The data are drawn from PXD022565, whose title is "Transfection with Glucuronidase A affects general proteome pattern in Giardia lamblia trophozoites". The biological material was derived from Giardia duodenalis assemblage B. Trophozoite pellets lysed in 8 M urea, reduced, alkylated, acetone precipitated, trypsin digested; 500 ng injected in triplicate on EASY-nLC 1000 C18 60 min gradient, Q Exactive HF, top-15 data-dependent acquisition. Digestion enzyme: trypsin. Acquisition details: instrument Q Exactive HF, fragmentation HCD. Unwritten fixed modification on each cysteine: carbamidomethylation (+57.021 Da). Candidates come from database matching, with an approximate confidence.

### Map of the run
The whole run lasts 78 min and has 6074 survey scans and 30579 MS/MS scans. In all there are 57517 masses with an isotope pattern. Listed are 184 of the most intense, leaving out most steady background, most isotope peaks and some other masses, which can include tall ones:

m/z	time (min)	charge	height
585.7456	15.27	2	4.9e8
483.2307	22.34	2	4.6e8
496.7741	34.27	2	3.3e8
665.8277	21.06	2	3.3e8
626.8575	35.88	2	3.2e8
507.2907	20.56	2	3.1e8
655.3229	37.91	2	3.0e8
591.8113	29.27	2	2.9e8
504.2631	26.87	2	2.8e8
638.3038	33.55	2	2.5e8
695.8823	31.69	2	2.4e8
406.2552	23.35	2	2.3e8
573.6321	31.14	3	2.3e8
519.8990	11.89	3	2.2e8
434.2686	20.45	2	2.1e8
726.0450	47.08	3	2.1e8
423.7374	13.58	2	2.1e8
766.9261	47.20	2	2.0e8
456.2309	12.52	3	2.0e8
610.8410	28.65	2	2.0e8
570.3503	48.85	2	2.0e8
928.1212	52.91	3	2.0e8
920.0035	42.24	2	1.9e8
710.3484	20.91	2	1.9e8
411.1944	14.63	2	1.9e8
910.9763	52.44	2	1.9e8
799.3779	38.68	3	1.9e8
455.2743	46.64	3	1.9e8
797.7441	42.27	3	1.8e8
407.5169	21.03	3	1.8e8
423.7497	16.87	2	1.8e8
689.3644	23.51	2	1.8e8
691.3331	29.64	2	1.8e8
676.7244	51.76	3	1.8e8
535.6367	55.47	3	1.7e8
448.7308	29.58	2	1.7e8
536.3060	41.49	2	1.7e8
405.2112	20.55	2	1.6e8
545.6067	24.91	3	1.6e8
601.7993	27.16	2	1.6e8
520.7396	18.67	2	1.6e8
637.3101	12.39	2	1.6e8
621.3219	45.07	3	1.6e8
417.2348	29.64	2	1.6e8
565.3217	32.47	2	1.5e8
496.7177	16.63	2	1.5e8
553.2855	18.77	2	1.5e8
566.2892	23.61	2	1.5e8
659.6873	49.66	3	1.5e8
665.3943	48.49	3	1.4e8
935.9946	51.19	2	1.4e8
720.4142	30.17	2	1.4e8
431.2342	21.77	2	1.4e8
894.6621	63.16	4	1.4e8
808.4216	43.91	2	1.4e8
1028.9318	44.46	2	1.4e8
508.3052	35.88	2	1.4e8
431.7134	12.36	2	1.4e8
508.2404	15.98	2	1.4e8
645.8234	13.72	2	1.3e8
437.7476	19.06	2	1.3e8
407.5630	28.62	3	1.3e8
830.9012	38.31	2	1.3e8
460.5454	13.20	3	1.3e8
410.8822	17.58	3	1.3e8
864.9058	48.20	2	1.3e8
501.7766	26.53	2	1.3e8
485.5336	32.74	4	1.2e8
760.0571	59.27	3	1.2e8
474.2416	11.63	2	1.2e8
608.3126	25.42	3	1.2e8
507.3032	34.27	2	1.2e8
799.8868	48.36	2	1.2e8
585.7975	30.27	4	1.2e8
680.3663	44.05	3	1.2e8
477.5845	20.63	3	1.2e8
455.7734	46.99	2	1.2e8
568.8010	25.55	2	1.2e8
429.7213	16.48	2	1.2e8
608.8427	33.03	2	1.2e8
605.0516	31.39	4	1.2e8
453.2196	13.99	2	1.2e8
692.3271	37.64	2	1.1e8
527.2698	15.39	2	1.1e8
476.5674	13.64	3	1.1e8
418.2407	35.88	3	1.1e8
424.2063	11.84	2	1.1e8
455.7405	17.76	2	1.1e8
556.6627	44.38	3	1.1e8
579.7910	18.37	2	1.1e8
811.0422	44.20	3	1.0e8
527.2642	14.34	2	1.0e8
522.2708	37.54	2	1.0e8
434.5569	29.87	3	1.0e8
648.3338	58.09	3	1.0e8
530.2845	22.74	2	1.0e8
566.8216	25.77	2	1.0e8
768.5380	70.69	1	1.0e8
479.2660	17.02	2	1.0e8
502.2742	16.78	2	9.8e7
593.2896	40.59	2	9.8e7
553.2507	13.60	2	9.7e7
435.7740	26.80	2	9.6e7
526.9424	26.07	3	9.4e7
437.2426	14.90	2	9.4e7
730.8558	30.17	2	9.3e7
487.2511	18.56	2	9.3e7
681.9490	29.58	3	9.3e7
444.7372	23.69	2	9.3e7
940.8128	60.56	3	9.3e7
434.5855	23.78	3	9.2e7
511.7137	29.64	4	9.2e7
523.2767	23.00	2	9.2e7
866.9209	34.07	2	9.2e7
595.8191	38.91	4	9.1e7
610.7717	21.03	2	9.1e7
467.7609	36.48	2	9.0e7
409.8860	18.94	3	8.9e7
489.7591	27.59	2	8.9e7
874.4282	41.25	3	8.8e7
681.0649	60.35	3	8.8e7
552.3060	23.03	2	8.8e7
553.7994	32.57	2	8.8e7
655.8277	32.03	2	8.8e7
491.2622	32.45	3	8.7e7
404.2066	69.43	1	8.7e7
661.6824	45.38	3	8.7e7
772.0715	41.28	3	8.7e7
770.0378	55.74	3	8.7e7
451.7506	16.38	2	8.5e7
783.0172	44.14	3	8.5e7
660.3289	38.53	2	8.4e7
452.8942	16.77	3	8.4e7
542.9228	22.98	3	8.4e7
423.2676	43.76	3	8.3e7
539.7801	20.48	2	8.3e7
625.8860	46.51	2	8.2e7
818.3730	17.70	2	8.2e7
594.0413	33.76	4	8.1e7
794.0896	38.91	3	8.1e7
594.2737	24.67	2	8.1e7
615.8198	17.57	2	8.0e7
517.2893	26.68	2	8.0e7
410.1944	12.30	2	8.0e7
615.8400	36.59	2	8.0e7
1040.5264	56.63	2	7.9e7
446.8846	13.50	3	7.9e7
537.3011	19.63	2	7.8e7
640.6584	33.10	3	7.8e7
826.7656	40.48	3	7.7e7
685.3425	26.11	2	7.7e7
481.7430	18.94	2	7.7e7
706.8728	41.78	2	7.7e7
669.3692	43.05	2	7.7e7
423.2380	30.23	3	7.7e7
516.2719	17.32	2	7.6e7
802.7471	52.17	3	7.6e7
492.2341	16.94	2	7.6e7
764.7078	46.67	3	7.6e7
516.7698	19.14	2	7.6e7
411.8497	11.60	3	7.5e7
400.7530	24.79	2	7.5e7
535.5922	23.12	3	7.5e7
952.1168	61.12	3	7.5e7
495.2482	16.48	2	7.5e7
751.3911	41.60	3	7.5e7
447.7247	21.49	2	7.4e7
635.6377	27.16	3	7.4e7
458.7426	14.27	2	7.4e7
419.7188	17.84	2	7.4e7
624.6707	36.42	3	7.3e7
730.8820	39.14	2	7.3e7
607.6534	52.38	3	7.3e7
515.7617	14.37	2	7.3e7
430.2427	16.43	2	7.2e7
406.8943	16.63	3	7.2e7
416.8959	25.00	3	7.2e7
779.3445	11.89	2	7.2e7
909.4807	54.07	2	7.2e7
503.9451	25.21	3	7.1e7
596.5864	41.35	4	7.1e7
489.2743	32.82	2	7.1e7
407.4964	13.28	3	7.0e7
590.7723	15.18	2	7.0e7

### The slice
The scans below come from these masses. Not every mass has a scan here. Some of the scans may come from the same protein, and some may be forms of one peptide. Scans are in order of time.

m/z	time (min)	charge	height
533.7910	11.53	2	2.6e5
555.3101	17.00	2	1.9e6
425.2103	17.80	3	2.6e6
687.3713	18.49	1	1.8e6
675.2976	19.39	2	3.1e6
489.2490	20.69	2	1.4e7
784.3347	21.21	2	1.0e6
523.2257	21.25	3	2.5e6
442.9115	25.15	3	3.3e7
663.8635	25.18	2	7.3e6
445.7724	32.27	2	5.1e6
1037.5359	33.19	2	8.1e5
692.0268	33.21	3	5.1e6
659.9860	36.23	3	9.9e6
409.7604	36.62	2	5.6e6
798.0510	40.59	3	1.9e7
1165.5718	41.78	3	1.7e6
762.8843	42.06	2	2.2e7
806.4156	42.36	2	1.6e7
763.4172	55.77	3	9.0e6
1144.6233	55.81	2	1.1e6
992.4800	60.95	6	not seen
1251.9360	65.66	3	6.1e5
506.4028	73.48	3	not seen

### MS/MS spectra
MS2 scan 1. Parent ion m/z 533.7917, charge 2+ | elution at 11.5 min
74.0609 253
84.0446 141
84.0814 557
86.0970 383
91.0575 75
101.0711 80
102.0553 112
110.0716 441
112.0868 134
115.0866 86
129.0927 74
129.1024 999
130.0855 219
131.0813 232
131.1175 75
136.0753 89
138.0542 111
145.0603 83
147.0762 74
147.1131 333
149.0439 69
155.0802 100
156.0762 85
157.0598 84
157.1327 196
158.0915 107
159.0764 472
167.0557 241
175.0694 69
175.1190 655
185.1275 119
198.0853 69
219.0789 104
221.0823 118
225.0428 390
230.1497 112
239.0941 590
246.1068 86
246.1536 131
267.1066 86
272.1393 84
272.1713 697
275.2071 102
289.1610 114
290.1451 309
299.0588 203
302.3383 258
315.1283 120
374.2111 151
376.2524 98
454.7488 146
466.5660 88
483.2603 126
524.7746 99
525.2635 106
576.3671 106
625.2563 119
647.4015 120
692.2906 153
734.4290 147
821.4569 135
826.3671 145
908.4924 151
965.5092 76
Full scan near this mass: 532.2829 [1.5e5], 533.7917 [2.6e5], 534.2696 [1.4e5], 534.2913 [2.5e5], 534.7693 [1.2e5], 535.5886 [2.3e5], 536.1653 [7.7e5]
Peptide call: TGSSSASITKK, probability 99%
Fragment annotation:
- a1, 74.06
- Imm-L/I, 86.10
- y1-H2O, 129.10
- y1-NH3, 130.09
- a2, 131.08
- y1, 147.11
- b2, 159.08
- b3, 246.11
- y2, 275.21
- b4-H2O, 315.13
- y3, 376.25
- y9++, 454.75
- y10++, 483.26
- parent-H2O++, 524.77
- parent-NH3++, 525.26
- y5, 576.37
- y6, 647.40
- y7, 734.43
- y8, 821.46
- y9, 908.49
- y10, 965.51

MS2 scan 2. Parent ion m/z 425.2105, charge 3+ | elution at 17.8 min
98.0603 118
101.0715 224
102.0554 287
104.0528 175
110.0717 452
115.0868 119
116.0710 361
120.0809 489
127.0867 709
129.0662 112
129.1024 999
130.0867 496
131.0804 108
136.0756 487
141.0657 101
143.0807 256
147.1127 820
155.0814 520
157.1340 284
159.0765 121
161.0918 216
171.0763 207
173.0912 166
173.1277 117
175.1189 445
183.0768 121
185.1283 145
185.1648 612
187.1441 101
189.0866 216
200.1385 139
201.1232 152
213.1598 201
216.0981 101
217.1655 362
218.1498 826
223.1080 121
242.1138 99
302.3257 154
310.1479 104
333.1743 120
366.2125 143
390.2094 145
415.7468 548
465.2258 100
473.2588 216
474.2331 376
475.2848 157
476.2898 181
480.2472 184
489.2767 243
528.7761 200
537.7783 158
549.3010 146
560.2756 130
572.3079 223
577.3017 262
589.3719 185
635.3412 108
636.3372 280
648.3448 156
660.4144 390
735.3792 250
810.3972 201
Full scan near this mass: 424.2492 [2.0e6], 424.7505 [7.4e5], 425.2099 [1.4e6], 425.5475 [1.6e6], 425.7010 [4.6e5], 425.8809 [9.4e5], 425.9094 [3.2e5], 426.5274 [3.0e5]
Peptide call: GPTAHGSSVFDAK, probability 99%
Fragment annotation:
- Imm-H, 110.07
- Imm-F, 120.08
- a2, 127.09
- y1-H2O, 129.10
- y1-NH3, 130.09
- y1, 147.11
- b2, 155.08
- y2-H2O, 200.14
- y2-NH3, 201.12
- y2, 218.15
- y3, 333.17
- y9-H2O++, 465.23
- y9++, 474.23
- y4, 480.25
- y11++, 560.28
- y8, 810.40

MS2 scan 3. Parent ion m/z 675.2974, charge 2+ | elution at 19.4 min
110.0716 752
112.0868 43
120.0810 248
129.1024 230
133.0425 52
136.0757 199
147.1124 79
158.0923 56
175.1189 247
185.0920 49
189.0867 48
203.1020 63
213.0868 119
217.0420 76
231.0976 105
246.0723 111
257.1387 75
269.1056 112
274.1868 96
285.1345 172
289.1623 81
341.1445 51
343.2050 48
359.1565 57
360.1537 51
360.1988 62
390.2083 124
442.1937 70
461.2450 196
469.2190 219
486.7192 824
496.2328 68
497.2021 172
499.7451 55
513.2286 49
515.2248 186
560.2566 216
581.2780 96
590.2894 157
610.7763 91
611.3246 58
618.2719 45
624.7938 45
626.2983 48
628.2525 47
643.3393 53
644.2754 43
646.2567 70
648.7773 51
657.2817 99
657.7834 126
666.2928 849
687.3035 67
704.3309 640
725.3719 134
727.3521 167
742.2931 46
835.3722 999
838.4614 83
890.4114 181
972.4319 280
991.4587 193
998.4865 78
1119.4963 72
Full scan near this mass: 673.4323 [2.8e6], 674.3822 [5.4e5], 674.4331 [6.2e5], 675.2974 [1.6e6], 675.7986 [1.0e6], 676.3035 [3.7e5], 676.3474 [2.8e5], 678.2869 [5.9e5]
Peptide call: ETFHMNEATGGR, probability 99%
Fragment annotation:
- Imm-H, 110.07
- Imm-R-NH3, 112.09
- Imm-F, 120.08
- y1-NH3, 158.09
- y1, 175.12
- a2, 203.10
- b2-H2O, 213.09
- b2, 231.10
- internal FH-CO, 257.14
- internal HM, 269.11
- internal FH, 285.13
- y3, 289.16
- internal EATG, 359.16
- b3-H2O, 360.15
- y4, 390.21
- y5, 461.25
- y9++, 486.72
- b4, 515.22
- y10++, 560.26
- y6, 590.29
- y11++, 610.78
- b5-H2O, 628.25
- parent-H2O++, 666.29
- y7-NH3, 687.30
- y7, 704.33
- b6-H2O, 742.29
- y8, 835.37
- y9, 972.43
- y10, 1119.50

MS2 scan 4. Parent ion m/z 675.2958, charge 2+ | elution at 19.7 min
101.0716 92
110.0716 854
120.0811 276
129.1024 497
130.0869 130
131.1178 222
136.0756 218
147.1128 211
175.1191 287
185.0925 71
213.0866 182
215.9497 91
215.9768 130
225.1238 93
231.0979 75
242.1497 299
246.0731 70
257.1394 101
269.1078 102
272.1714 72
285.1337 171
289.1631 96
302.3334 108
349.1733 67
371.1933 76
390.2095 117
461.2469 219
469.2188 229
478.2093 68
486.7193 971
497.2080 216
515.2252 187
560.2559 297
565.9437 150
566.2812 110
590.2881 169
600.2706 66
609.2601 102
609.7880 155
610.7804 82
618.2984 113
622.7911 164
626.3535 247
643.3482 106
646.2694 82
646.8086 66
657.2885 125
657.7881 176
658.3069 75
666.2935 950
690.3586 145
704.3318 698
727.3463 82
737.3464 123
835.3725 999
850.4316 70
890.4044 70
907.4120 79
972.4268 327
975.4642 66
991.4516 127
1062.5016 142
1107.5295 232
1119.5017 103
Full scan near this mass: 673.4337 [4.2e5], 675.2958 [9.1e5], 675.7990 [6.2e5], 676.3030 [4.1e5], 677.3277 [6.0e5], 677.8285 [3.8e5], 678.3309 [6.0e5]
The same precursor as scan 3 and at about the same time. The peaks in common include that scan's y6, y7, y8, y9, y9++, y10, y10++ and y11++.
Peptide call: ETFHMNEATGGR, probability 99%
Fragment annotation:
- Imm-H, 110.07
- Imm-F, 120.08
- y1, 175.12
- b2-H2O, 213.09
- b2, 231.10
- internal FH-CO, 257.14
- internal HM, 269.11
- internal FH, 285.13
- y3, 289.16
- y4, 390.21
- y5, 461.25
- y9-NH3++, 478.21
- y9++, 486.72
- b4, 515.23
- y10++, 560.26
- y6, 590.29
- y11++, 610.78
- b5, 646.27
- parent-H2O++, 666.29
- y7, 704.33
- y8, 835.37
- y9, 972.43
- y10, 1119.50
Further peaks fit a co-eluting peptide: LQEQLKEMSDK (2+, m/z 674.84): y1 147.11, b2 242.15, y3 349.17, b3 371.19, y6 737.35, y7 850.43, y9 1107.53

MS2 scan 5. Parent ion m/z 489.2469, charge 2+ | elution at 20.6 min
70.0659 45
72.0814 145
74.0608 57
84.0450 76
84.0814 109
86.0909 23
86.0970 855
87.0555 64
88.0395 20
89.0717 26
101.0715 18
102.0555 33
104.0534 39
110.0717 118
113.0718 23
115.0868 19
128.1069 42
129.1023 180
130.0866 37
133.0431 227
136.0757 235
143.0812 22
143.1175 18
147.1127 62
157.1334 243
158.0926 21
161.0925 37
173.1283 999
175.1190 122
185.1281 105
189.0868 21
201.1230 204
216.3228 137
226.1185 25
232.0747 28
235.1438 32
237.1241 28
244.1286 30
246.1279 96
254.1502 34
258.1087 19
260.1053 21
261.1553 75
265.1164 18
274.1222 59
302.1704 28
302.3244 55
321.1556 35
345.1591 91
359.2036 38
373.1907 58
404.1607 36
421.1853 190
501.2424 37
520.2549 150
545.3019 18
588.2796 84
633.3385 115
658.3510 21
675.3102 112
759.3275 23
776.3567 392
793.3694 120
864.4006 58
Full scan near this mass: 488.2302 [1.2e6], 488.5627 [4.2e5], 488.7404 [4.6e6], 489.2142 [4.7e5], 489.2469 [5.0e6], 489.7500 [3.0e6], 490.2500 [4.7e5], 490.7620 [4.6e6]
Peptide call: LACLVCNK, probability 99%
Fragment annotation:
- Imm-V, 72.08
- Imm-K-NH3, 84.08
- Imm-L/I, 86.10
- Imm-N, 87.06
- y1-H2O, 129.10
- y1-NH3, 130.09
- Imm-C(cam), 133.04
- y1, 147.11
- a2, 157.13
- b2, 185.13
- internal AC, 232.07
- y2-NH3, 244.13
- internal CL-CO, 246.13
- internal VC, 260.11
- y2, 261.16
- internal CL, 274.12
- b3, 345.16
- internal CLV, 373.19
- y3-NH3, 404.16
- y3, 421.19
- y4, 520.25
- y5, 633.34
- y6, 793.37
- y7, 864.40

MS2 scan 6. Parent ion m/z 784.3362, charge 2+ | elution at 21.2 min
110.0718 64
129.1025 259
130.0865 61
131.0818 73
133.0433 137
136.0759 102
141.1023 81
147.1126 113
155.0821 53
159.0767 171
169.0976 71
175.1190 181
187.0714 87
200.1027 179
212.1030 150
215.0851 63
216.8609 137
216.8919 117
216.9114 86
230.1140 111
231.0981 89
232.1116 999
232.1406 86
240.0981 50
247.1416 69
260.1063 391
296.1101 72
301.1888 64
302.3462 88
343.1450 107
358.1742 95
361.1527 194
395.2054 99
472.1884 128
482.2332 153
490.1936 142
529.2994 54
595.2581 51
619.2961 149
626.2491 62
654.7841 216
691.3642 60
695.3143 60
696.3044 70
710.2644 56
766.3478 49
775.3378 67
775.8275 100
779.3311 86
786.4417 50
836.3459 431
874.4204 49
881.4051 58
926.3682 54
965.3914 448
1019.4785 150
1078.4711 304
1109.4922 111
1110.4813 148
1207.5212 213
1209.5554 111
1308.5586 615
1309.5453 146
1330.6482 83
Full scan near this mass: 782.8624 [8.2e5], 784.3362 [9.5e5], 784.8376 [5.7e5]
Peptide call: CVTELEGCHSYGR, probability 99%
Fragment annotation:
- Imm-H, 110.07
- a1, 133.04
- Imm-Y, 136.08
- internal EG-CO, 159.08
- y1, 175.12
- internal EG, 187.07
- internal TE, 231.10
- a2, 232.11
- y2, 232.14
- b2, 260.11
- b3-H2O, 343.15
- b3, 361.15
- y3, 395.21
- b4-H2O, 472.19
- y4, 482.23
- b4, 490.19
- y10-H2O++, 595.26
- y5, 619.30
- y11++, 654.78
- y12-H2O++, 695.31
- parent-H2O++, 775.34
- parent-NH3++, 775.83
- y6, 779.33
- y7, 836.35
- y8, 965.39
- y9, 1078.47
- y10, 1207.52
- y11, 1308.56

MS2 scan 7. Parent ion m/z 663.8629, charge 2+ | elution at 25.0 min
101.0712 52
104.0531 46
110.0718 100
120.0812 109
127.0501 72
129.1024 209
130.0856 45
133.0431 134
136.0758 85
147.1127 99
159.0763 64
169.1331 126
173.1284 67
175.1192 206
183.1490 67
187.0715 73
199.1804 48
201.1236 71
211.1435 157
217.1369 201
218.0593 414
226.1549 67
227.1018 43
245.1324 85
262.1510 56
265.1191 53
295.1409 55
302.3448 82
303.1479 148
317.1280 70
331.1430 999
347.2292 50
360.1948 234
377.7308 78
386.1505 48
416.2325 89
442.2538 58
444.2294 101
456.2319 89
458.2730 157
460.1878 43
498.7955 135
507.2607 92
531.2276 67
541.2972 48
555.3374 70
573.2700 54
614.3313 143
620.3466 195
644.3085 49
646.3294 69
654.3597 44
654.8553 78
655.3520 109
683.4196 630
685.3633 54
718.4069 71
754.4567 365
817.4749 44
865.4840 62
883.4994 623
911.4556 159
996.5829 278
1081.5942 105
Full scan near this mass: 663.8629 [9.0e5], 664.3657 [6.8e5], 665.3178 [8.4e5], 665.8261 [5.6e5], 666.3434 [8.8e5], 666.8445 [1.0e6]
Peptide call: CGLIEAPKPVSR, probability 99%
Fragment annotation:
- a1, 133.04
- y1, 175.12
- b2, 218.06
- internal PK, 226.15
- y2, 262.15
- a3, 303.15
- b3, 331.14
- y7++, 377.73
- a4, 416.23
- y8++, 442.25
- b4, 444.23
- y4, 458.27
- y9++, 498.80
- y10++, 555.34
- b5, 573.27
- b6, 644.31
- parent-H2O++, 654.86
- parent-NH3++, 655.35
- y6, 683.42
- y7, 754.46
- y8-H2O, 865.48
- y8, 883.50
- y9, 996.58

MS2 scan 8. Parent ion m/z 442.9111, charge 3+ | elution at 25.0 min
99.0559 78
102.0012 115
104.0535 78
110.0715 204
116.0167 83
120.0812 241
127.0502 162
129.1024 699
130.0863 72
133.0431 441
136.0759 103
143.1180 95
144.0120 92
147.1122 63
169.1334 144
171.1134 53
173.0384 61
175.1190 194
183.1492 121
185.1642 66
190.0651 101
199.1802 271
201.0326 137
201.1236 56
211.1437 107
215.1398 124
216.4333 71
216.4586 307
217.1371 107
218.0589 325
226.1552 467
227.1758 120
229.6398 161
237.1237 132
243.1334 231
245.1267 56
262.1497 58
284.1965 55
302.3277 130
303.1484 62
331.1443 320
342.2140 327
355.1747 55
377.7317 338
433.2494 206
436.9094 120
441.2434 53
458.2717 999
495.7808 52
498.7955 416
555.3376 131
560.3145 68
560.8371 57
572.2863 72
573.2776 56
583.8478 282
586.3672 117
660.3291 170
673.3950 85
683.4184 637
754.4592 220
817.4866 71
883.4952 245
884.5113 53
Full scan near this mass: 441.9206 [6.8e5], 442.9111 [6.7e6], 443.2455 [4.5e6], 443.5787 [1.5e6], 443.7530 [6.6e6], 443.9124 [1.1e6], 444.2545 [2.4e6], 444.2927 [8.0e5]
Same neutral mass as scan 7, in a different charge state and at about the same time. Recurring here: that scan's y2, y4, y6, y7, y7++, y8, y9++ and y10++.
Peptide call: CGLIEAPKPVSR, probability 99%
Fragment annotation:
- a1, 133.04
- internal GL-CO, 143.12
- internal GL, 171.11
- y1, 175.12
- a2, 190.07
- internal LI-CO, 199.18
- internal IE-CO, 215.14
- b2, 218.06
- internal PK, 226.16
- internal LI, 227.18
- y4++, 229.64
- internal IE, 243.13
- y2-NH3, 245.13
- y2, 262.15
- internal GLI, 284.20
- a3, 303.15
- b3, 331.14
- y6++, 342.21
- y7++, 377.73
- y8-H2O++, 433.25
- parent-H2O+++, 436.91
- y4-NH3, 441.24
- y4, 458.27
- y9++, 498.80
- y10++, 555.34
- y11++, 583.85
- y5, 586.37
- y6, 683.42
- y7, 754.46
- y8, 883.50

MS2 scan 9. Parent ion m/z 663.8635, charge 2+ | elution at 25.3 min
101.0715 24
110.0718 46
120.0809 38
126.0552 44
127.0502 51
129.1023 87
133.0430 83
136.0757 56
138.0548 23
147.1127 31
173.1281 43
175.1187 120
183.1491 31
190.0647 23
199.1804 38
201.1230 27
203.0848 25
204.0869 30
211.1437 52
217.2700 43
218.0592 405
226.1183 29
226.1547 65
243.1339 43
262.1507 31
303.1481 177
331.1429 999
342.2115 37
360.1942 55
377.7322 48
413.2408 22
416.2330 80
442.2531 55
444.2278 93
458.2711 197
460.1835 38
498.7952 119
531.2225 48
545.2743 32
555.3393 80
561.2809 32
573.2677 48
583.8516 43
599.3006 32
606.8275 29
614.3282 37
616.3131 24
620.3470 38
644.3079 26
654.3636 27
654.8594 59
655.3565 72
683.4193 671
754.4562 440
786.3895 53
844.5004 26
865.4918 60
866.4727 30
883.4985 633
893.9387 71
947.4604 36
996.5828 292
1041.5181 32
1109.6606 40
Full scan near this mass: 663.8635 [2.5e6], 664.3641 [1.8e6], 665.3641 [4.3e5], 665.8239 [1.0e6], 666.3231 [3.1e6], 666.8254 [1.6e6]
Same neutral mass as scan 8, in a different charge state and at about the same time. Shared peaks include scan 8's y6, y6++, y7, y7++, y8, y9++, y10++ and y11++.
Peptide call: CGLIEAPKPVSR, probability 99%
Fragment annotation:
- a1, 133.04
- y1, 175.12
- a2, 190.06
- b2, 218.06
- internal PK, 226.15
- internal IE, 243.13
- y2, 262.15
- a3, 303.15
- b3, 331.14
- y6++, 342.21
- y7++, 377.73
- internal GLIE, 413.24
- a4, 416.23
- y8++, 442.25
- b4, 444.23
- y4, 458.27
- y9++, 498.80
- a5, 545.27
- y10++, 555.34
- b5, 573.27
- y11++, 583.85
- a6, 616.31
- b6, 644.31
- parent-H2O++, 654.86
- parent-H2O++ isotope, 655.36
- y6, 683.42
- y7, 754.46
- y8-H2O, 865.49
- y8-NH3, 866.47
- y8, 883.50
- y9, 996.58
- y10, 1109.66

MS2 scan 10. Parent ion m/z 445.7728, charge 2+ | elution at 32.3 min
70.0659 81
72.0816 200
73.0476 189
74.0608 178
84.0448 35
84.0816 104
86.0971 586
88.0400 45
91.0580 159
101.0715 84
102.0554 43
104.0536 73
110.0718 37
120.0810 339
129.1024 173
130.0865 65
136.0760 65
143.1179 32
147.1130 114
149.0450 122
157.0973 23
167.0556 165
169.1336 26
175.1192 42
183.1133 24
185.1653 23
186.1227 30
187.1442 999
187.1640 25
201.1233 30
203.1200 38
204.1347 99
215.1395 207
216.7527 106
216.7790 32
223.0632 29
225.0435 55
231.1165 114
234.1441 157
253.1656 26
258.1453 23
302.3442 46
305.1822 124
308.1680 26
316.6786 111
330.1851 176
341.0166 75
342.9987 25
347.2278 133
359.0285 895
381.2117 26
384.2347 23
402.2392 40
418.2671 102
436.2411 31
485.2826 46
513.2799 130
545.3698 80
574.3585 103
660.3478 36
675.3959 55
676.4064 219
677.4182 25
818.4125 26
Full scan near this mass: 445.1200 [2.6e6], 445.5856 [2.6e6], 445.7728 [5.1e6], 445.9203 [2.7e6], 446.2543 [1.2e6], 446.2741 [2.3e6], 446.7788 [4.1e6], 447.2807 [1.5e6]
Peptide call: TLMVVISK, probability 99%
Fragment annotation:
- Imm-V, 72.08
- a1, 74.06
- Imm-K-NH3, 84.08
- Imm-L/I, 86.10
- Imm-M, 104.05
- y1-H2O, 129.10
- y1-NH3, 130.09
- y1, 147.11
- a2, 187.14
- b2, 215.14
- y2, 234.14
- internal MVV, 330.19
- y3, 347.23
- y5, 545.37
- y6, 676.41
Further peaks fit a co-eluting peptide: LRNEFTGVLTGK (3+, m/z 445.59): y2 204.13, y3 305.18, b3 384.23, y4 418.27, b4 513.28, y6 574.36, b5 660.35, b7 818.41

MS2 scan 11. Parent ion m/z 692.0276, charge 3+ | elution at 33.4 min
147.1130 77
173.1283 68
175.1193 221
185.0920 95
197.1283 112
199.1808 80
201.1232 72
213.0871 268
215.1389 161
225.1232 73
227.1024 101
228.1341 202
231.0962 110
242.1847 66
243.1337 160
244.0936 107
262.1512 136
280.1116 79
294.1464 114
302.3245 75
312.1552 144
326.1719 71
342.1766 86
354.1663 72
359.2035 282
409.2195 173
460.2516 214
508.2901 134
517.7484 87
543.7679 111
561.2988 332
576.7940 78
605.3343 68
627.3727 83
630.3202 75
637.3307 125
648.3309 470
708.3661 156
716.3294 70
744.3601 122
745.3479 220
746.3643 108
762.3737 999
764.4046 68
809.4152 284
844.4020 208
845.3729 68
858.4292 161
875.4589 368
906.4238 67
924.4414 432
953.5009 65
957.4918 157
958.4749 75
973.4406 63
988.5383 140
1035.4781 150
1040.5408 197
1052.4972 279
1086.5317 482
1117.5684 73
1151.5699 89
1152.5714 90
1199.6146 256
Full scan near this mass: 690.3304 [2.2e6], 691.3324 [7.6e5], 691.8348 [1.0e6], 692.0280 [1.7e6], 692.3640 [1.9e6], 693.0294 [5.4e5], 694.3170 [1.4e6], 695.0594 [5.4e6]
Peptide call: LKESEEQLEILNSTTPSR, probability 99%
Fragment annotation:
- y1, 175.12
- internal PS, 185.09
- internal LE-CO, 215.14
- internal LE-H2O, 225.12
- internal LN, 228.13
- b2, 242.18
- internal LE, 243.13
- y2, 262.15
- y3-NH3, 342.18
- y3, 359.20
- y4, 460.25
- b9++, 543.77
- y5, 561.30
- y6-H2O, 630.32
- y6, 648.33
- y7-H2O, 744.36
- y7-NH3, 745.35
- y7, 762.37
- b7, 844.40
- b15++, 858.43
- y8, 875.46
- b8, 957.49
- y9, 988.54
- b9, 1086.53
- b10, 1199.61
Further peaks fit a co-eluting peptide: ETVQDTAEVFSR (2+, m/z 691.33): b2 231.10, y3 409.22, y4 508.29, y5 637.33, y6 708.37, y7 809.42, y8 924.44, b9 973.44, y9 1052.50, y10 1151.57

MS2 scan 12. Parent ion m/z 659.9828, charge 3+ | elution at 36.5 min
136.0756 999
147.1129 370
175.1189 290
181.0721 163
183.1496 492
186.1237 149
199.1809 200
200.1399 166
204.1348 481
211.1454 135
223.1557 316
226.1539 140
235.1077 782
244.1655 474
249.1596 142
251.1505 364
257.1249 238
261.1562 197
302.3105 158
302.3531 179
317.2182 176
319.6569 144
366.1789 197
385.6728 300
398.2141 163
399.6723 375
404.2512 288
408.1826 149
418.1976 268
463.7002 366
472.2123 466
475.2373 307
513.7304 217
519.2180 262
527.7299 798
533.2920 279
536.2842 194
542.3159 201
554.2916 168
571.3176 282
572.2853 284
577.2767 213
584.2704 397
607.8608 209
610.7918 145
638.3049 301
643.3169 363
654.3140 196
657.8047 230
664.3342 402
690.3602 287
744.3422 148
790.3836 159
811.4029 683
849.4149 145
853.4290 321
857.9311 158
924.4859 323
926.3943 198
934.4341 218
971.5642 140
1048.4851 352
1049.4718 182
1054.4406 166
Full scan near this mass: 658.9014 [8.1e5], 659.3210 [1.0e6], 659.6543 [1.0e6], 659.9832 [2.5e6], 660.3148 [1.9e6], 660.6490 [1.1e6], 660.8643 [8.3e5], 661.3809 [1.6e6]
Peptide call: HLSHYCQQLFMESLGK, probability 99%
Fragment annotation:
- Imm-Y, 136.08
- y1, 147.11
- y2-H2O, 186.12
- y2, 204.13
- a2, 223.16
- b2, 251.15
- internal QQ, 257.12
- y3, 317.22
- b5++, 319.66
- b6++, 399.67
- y4, 404.25
- b7++, 463.70
- b4, 475.24
- b8-NH3++, 519.22
- b8++, 527.73
- y5, 533.29
- b9++, 584.27
- b5, 638.30
- b10++, 657.80
- y6, 664.33
- y7, 811.40
- y8, 924.49
- b7, 926.39
Further peaks fit a co-eluting peptide: DFPIGGQTINGSFASSHGGK (3+, m/z 659.65): y3 261.16, y4 398.21, y7 643.32, y8 790.38, y10 934.43, y11 1048.49

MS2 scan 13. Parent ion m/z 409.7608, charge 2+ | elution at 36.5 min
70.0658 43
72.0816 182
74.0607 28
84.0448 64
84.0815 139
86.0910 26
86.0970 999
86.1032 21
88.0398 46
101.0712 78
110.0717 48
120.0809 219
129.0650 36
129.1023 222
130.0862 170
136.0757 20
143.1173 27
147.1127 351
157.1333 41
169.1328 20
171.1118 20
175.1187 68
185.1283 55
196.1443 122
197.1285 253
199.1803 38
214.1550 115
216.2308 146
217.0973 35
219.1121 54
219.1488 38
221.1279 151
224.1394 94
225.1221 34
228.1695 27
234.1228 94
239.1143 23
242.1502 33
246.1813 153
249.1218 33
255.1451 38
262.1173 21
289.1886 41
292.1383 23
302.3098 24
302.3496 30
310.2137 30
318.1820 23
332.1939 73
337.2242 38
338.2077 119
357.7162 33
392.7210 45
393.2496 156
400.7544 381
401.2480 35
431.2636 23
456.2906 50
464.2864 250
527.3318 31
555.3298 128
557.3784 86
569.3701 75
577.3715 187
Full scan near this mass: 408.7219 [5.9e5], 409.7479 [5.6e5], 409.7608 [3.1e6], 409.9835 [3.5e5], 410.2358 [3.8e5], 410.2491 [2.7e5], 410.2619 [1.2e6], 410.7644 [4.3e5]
Peptide call: QLLAFVK, probability 99%
Fragment annotation:
- Imm-V, 72.08
- Imm-Q-NH3, 84.04
- Imm-K-NH3, 84.08
- Imm-L/I, 86.10
- a1, 101.07
- Imm-F, 120.08
- y1-H2O, 129.10
- y1-NH3, 130.09
- y1, 147.11
- internal LA-CO, 157.13
- internal LA, 185.13
- a2, 214.16
- internal AF, 219.11
- b2-H2O, 224.14
- b2-NH3, 225.12
- y2-H2O, 228.17
- b2, 242.15
- y2, 246.18
- y5++, 289.19
- internal AFV, 318.18
- internal LAF, 332.19
- b3-H2O, 337.22
- b3-NH3, 338.21
- y3, 393.25
- parent-H2O++, 400.75
- parent-NH3++, 401.25
- internal LAFV, 431.26
- y4, 464.29
- b5-H2O, 555.33
- y5, 577.37

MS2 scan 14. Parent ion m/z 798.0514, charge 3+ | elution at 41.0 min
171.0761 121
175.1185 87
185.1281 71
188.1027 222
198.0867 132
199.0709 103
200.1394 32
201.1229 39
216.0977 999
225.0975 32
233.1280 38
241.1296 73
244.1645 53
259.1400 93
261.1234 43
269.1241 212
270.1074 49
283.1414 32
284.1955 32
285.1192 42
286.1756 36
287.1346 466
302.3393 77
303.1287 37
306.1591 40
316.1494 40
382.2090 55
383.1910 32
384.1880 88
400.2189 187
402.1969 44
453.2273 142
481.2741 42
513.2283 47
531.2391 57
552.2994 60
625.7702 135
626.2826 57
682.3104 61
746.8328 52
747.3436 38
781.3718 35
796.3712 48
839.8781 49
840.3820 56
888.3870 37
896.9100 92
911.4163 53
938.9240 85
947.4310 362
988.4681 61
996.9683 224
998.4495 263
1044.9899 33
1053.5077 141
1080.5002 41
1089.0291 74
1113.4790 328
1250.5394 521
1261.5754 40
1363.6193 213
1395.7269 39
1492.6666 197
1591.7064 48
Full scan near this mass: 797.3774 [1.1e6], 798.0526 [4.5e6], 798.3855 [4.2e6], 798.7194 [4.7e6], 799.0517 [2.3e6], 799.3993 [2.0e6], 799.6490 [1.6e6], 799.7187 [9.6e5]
Peptide call: NTALVTNSVEIHDSNNMVFMR, probability 99%
Fragment annotation:
- y1, 175.12
- internal AL, 185.13
- a2, 188.10
- b2-H2O, 198.09
- b2-NH3, 199.07
- internal VT, 201.12
- b2, 216.10
- a3, 259.14
- b3-H2O, 269.12
- b3-NH3, 270.11
- internal ALV, 284.20
- internal TNS-H2O, 285.12
- internal TAL, 286.18
- b3, 287.13
- internal TNS, 303.13
- y2, 306.16
- internal SVE, 316.15
- b4-H2O, 382.21
- b4-NH3, 383.19
- b4, 400.22
- internal VTNS, 402.20
- y3, 453.23
- b5-H2O, 481.27
- y4, 552.30
- y10++, 625.77
- y11++, 682.31
- y12++, 746.83
- y13++, 796.37
- y14++, 839.88
- y14++ isotope, 840.38
- y15-NH3++, 888.39
- y15++, 896.91
- y7, 911.42
- y16-NH3++, 938.92
- y16++, 947.43
- y17++, 996.97
- y8, 998.45
- y18-NH3++, 1044.99
- y18++, 1053.51
- y19-NH3++, 1080.50
- y19++, 1089.03
- y9, 1113.48
- y10, 1250.54
- y11, 1363.62
- y12, 1492.67

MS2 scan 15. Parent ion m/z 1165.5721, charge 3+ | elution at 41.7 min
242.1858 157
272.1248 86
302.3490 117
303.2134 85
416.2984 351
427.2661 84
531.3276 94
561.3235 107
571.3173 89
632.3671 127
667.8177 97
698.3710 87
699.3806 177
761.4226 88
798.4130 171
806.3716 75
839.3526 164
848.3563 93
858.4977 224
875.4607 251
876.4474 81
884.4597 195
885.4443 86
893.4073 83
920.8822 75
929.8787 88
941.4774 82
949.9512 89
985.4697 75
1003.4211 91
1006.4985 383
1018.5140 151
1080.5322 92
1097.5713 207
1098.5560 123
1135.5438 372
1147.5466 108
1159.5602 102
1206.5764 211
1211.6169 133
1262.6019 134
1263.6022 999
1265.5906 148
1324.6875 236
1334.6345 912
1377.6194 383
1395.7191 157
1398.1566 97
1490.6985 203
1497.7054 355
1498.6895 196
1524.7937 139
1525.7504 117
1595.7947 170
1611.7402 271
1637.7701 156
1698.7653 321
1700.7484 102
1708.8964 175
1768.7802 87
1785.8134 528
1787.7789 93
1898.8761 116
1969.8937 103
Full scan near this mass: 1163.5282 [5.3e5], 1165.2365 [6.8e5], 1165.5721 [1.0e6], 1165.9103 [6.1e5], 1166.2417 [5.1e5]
Peptide call: no reliable match

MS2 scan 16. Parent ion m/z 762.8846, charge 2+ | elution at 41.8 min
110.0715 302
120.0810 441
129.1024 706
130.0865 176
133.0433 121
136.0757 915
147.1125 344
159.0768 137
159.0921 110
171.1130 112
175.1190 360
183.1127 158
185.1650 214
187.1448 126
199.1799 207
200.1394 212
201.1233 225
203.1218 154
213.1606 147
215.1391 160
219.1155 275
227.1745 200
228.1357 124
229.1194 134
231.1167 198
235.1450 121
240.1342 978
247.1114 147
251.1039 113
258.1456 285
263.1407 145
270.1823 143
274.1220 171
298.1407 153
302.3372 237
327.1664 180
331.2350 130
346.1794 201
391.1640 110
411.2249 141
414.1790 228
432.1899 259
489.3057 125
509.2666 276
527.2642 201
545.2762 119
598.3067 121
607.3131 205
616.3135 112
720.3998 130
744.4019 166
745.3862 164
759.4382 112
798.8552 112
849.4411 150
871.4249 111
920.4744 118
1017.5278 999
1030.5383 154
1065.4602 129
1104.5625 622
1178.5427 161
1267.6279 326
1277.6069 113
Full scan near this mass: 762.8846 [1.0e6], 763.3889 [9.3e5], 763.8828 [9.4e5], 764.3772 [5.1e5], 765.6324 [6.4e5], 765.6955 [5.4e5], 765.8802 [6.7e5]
Peptide call: GTVYSPAEITEMVK, probability 99%
Fragment annotation:
- y1-H2O, 129.10
- y1-NH3, 130.09
- Imm-Y, 136.08
- y1, 147.11
- b2, 159.08
- b3-H2O, 240.13
- b3, 258.15
- internal PAE, 298.14
- internal PAEI, 411.22
- y9++, 509.27
- y5, 607.31
- y6, 720.40
- y7, 849.44
- y8, 920.47
- y9, 1017.53
- y10, 1104.56
- y11, 1267.63

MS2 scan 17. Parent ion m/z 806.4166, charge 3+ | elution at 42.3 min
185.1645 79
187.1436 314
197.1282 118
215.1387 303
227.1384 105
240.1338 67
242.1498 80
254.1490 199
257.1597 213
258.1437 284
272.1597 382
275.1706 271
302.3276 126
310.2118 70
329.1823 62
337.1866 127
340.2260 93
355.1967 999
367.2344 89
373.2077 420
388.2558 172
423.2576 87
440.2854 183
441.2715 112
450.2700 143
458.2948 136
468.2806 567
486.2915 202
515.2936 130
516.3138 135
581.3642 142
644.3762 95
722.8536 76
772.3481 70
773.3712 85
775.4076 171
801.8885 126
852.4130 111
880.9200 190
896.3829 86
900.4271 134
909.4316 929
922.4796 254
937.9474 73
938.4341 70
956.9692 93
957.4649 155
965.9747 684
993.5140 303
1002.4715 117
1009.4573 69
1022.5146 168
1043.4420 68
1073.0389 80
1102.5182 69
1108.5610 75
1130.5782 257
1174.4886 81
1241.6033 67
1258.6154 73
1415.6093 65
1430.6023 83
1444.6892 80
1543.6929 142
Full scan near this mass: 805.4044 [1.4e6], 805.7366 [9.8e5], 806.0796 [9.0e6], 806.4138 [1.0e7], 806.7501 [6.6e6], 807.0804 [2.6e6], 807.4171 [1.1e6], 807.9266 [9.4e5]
Peptide call: TGLTILGGTGTGEQHAFMQQIQK picked at isotope +1, probability 98%
Fragment annotation:
- internal LT-CO, 187.14
- internal LT-H2O, 197.13
- internal LT, 215.14
- internal QI, 242.15
- b3-H2O, 254.15
- y2-H2O, 257.16
- y2-NH3, 258.14
- b3, 272.16
- y2, 275.17
- internal LGGT, 329.18
- b4-H2O, 355.20
- b4, 373.21
- y3, 388.26
- a5, 458.29
- b5-H2O, 468.28
- b5, 486.29
- y4, 516.31
- b6-H2O, 581.36
- y5, 644.38
- y12++, 722.85
- y13++, 773.37
- y6, 775.41
- y14++, 801.89
- y15++, 852.41
- y16++, 880.92
- y17-H2O++, 900.43
- y17++, 909.43
- y7, 922.48
- y18-H2O++, 956.97
- y18-NH3++, 957.46
- y18++, 965.97
- y8, 993.51
- y19++, 1022.51
- y20++, 1073.04
- y9, 1130.58
- y10-NH3, 1241.60
- y12, 1444.69

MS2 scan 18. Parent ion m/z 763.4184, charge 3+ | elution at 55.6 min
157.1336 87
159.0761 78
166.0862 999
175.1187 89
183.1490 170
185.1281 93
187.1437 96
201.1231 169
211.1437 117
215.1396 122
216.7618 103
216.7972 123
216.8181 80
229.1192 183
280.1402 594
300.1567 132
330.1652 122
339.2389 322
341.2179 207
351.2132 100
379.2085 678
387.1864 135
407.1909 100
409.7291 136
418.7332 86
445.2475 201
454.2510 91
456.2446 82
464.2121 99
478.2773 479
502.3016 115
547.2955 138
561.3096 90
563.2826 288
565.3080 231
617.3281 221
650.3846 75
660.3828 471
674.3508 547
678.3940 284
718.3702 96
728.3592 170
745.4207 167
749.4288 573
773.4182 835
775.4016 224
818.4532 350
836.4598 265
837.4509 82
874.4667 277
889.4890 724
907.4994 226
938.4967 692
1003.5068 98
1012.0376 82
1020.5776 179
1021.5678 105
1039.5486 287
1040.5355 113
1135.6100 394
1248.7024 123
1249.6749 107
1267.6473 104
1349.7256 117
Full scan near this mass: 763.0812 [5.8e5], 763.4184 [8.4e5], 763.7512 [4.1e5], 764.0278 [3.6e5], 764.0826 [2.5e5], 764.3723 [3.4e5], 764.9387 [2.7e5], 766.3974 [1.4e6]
Peptide call: AAHVVSIASAIDITPLKYDGVF picked at isotope +1, probability 99%
Fragment annotation:
- internal IA-CO, 157.13
- internal AS, 159.08
- y1, 166.09
- internal PL-CO, 183.15
- internal IA, 185.13
- internal IT-CO, 187.14
- internal SI, 201.12
- internal PL, 211.14
- internal IT, 215.14
- internal ID, 229.12
- b3, 280.14
- internal AID, 300.16
- internal DIT, 330.17
- internal PLK, 339.24
- a4, 351.21
- b4, 379.21
- internal SAID, 387.19
- internal KYD, 407.19
- b9-H2O++, 409.73
- b9++, 418.73
- b10-H2O++, 445.25
- b10++, 454.25
- internal KYDG, 464.21
- b5, 478.28
- internal PLKY, 502.30
- b6-H2O, 547.30
- b6, 565.31
- internal PLKYD, 617.33
- b7-H2O, 660.38
- internal PLKYDG, 674.35
- b7, 678.39
- y6, 728.36
- b8, 749.43
- b9-H2O, 818.45
- b9, 836.46
- b10-H2O, 889.49
- b10, 907.50
- y8, 938.50
- b20++, 1012.04
- b11, 1020.58
- y9, 1039.55
- b12, 1135.61
- b13, 1248.70
- y11, 1267.65
- b14, 1349.73

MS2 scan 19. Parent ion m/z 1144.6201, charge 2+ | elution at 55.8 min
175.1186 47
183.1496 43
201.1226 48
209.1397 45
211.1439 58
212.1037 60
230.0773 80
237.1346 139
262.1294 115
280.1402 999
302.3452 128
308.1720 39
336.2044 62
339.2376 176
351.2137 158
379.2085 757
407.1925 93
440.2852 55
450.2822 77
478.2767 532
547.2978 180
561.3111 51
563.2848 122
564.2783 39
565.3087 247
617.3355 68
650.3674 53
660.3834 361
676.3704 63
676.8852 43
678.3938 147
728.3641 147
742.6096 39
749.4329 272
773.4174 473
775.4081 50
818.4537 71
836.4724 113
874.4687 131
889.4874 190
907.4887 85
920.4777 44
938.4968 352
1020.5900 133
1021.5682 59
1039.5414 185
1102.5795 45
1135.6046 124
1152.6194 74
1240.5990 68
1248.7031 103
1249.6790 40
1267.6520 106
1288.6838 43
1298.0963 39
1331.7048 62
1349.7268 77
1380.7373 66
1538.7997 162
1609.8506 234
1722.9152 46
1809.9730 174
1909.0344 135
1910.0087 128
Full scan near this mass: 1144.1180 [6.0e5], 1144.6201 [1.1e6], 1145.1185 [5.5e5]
Peptide call: AAHVVSIASAIDITPLKYDGVF picked at isotope +1, probability 99%
Fragment annotation:
- internal PL-CO, 183.15
- internal SI, 201.12
- internal HV-CO, 209.14
- internal PL, 211.14
- internal HV, 237.13
- b3-H2O, 262.13
- b3, 280.14
- internal AHV, 308.17
- internal HVV, 336.20
- internal PLK, 339.24
- a4, 351.21
- b4, 379.21
- internal KYD, 407.19
- internal TPLK, 440.29
- a5, 450.28
- b5, 478.28
- b6-H2O, 547.30
- b6, 565.31
- b7-H2O, 660.38
- b7, 678.39
- y6, 728.36
- b8, 749.43
- b9-H2O, 818.45
- b9, 836.47
- b10-H2O, 889.49
- b10, 907.49
- y8-H2O, 920.48
- y8, 938.50
- b11, 1020.59
- y9, 1039.54
- b12, 1135.60
- y10, 1152.62
- b13, 1248.70
- y11, 1267.65
- b14, 1349.73
- y12, 1380.74
- y14, 1538.80
- y15, 1609.85
- y16, 1722.92
- y17, 1809.97
- y18, 1909.03

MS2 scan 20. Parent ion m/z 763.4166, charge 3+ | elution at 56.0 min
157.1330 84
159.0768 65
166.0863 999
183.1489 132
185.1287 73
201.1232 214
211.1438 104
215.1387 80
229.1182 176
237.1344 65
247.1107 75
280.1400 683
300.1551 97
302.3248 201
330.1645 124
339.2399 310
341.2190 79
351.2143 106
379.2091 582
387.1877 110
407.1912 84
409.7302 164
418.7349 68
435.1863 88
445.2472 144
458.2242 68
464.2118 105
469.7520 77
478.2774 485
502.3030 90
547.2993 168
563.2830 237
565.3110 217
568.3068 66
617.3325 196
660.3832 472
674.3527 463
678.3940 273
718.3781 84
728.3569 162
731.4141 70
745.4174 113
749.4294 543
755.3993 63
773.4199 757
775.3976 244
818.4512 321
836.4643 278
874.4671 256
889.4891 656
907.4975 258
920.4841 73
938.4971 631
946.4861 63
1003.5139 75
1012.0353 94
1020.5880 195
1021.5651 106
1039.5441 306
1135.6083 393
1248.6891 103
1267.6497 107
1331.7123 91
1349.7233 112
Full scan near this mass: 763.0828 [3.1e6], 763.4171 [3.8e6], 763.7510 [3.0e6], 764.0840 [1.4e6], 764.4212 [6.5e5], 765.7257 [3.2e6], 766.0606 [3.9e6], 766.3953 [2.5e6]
Peptide call: AAHVVSIASAIDITPLKYDGVF picked at isotope +1, probability 99%
Fragment annotation:
- internal IA-CO, 157.13
- internal AS, 159.08
- y1, 166.09
- internal PL-CO, 183.15
- internal IA, 185.13
- internal SI, 201.12
- internal PL, 211.14
- internal IT, 215.14
- internal ID, 229.12
- internal HV, 237.13
- b3, 280.14
- internal AID, 300.16
- internal DIT, 330.16
- internal PLK, 339.24
- a4, 351.21
- b4, 379.21
- internal SAID, 387.19
- internal KYD, 407.19
- b9-H2O++, 409.73
- b9++, 418.73
- internal YDGV, 435.19
- b10-H2O++, 445.25
- internal KYDG, 464.21
- y8++, 469.75
- b5, 478.28
- internal PLKY, 502.30
- b6-H2O, 547.30
- b6, 565.31
- b12++, 568.31
- internal PLKYD, 617.33
- b7-H2O, 660.38
- internal PLKYDG, 674.35
- b7, 678.39
- y6, 728.36
- b8-H2O, 731.41
- b8, 749.43
- b9-H2O, 818.45
- b9, 836.46
- b10-H2O, 889.49
- b10, 907.50
- y8-H2O, 920.48
- y8, 938.50
- b20++, 1012.04
- b11, 1020.59
- y9, 1039.54
- b12, 1135.61
- b13, 1248.69
- y11, 1267.65
- b14-H2O, 1331.71
- b14, 1349.72

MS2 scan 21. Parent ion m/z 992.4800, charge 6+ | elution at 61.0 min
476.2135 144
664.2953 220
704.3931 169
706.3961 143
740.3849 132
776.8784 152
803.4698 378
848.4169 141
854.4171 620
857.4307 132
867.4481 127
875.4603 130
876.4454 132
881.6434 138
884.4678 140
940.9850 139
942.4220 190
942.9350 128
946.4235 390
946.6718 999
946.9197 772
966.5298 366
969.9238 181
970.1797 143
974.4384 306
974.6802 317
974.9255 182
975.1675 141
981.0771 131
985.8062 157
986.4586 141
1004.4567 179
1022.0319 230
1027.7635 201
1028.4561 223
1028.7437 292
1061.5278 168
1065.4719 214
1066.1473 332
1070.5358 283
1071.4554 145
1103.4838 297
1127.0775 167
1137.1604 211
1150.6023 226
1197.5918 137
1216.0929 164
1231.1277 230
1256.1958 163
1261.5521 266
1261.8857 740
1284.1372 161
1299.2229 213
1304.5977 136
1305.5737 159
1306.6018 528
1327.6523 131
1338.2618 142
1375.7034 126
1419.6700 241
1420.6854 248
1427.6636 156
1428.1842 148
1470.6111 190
Peptide call: no peptide assigned

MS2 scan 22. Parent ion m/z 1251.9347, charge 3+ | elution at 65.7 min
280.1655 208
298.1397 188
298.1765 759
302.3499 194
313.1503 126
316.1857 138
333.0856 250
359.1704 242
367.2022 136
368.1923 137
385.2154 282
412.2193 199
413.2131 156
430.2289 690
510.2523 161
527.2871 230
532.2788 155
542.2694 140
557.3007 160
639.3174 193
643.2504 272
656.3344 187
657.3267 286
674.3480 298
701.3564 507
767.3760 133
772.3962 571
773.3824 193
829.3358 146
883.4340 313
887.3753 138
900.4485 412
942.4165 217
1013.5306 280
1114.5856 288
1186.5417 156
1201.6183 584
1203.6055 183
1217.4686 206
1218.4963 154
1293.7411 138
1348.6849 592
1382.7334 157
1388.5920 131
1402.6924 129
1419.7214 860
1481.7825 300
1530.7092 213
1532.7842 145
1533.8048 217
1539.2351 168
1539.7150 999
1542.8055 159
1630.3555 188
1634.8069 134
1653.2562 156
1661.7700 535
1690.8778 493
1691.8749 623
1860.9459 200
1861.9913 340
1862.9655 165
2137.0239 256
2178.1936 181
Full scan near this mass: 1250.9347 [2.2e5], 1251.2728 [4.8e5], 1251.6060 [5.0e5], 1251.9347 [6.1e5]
Peptide call: TTLNPFPAETEDWICDGIGTIAFSTLQAGSTAHTK picked at isotope +3, probability 99%
Fragment annotation:
- internal PAE, 298.14
- b3-H2O, 298.18
- b3, 316.19
- internal CDG, 333.09
- internal NPF, 359.17
- y3-H2O, 367.20
- y3-NH3, 368.19
- y3, 385.22
- b4-H2O, 412.22
- b4, 430.23
- b5-NH3, 510.25
- b5, 527.29
- y5, 557.30
- b6-H2O, 656.33
- b6-NH3, 657.33
- b6, 674.35
- y7, 701.36
- y8, 772.40
- y9-NH3, 883.43
- y9, 900.45
- y10, 1013.53
- y11, 1114.59
- y12, 1201.62
- y13, 1348.68
- y14-NH3, 1402.69
- y14, 1419.72
- y29-NH3++, 1530.71
- y15, 1532.78
- y29++, 1539.24
- y17, 1690.88
- y17 isotope, 1691.87
- y19, 1860.95

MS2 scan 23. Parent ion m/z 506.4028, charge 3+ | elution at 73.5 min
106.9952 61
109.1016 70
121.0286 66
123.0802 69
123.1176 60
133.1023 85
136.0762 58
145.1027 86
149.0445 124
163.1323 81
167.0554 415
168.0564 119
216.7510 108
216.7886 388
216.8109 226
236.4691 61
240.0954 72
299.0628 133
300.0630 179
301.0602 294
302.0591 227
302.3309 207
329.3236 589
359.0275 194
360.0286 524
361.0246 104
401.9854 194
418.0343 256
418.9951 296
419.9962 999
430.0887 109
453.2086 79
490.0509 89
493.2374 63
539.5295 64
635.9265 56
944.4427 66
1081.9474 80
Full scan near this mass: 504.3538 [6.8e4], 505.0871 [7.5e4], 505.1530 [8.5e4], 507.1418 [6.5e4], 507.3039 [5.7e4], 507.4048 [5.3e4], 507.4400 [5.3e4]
Peptide call: no confident match

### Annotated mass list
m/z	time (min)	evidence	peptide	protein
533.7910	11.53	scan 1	TGSSSASITKK	-
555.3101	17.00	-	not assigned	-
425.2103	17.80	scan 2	GPTAHGSSVFDAK	-
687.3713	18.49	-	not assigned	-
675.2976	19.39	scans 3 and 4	ETFHMNEATGGR	Glucose-6-phosphate isomerase (A0A132NS95)
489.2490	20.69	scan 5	LACLVCNK	Glucose-6-phosphate isomerase (A0A132NS95)
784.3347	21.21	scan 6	CVTELEGCHSYGR	-
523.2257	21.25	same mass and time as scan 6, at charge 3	CVTELEGCHSYGR	-
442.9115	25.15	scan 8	CGLIEAPKPVSR	-
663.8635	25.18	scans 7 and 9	CGLIEAPKPVSR	-
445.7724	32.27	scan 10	TLMVVISK	Glucose-6-phosphate isomerase (A0A132NS95)
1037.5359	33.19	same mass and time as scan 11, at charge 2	LKESEEQLEILNSTTPSR	-
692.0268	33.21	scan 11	LKESEEQLEILNSTTPSR	-
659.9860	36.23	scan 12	HLSHYCQQLFMESLGK	Glucose-6-phosphate isomerase (A0A132NS95)
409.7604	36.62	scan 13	QLLAFVK	Glucose-6-phosphate isomerase (A0A132NS95)
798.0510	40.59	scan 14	NTALVTNSVEIHDSNNMVFMR	-
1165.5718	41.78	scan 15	not assigned	-
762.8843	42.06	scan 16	GTVYSPAEITEMVK	-
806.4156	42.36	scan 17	TGLTILGGTGTGEQHAFMQQIQK picked at isotope +1	Glucose-6-phosphate isomerase (A0A132NS95)
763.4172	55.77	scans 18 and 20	AAHVVSIASAIDITPLKYDGVF picked at isotope +1	-
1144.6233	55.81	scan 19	AAHVVSIASAIDITPLKYDGVF picked at isotope +1	-
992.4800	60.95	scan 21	not assigned	-
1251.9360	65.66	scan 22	TTLNPFPAETEDWICDGIGTIAFSTLQAGSTAHTK picked at isotope +3	-
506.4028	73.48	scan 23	not assigned	-

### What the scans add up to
- Scans 3, 4, 5, 10, 12, 13 and 17: 6 peptides of Glucose-6-phosphate isomerase (QR46_3070, A0A132NS95). These scans cover residues 194-201, 252-263, 339-354, 365-387, 417-423 and 482-489 of its 586 residues.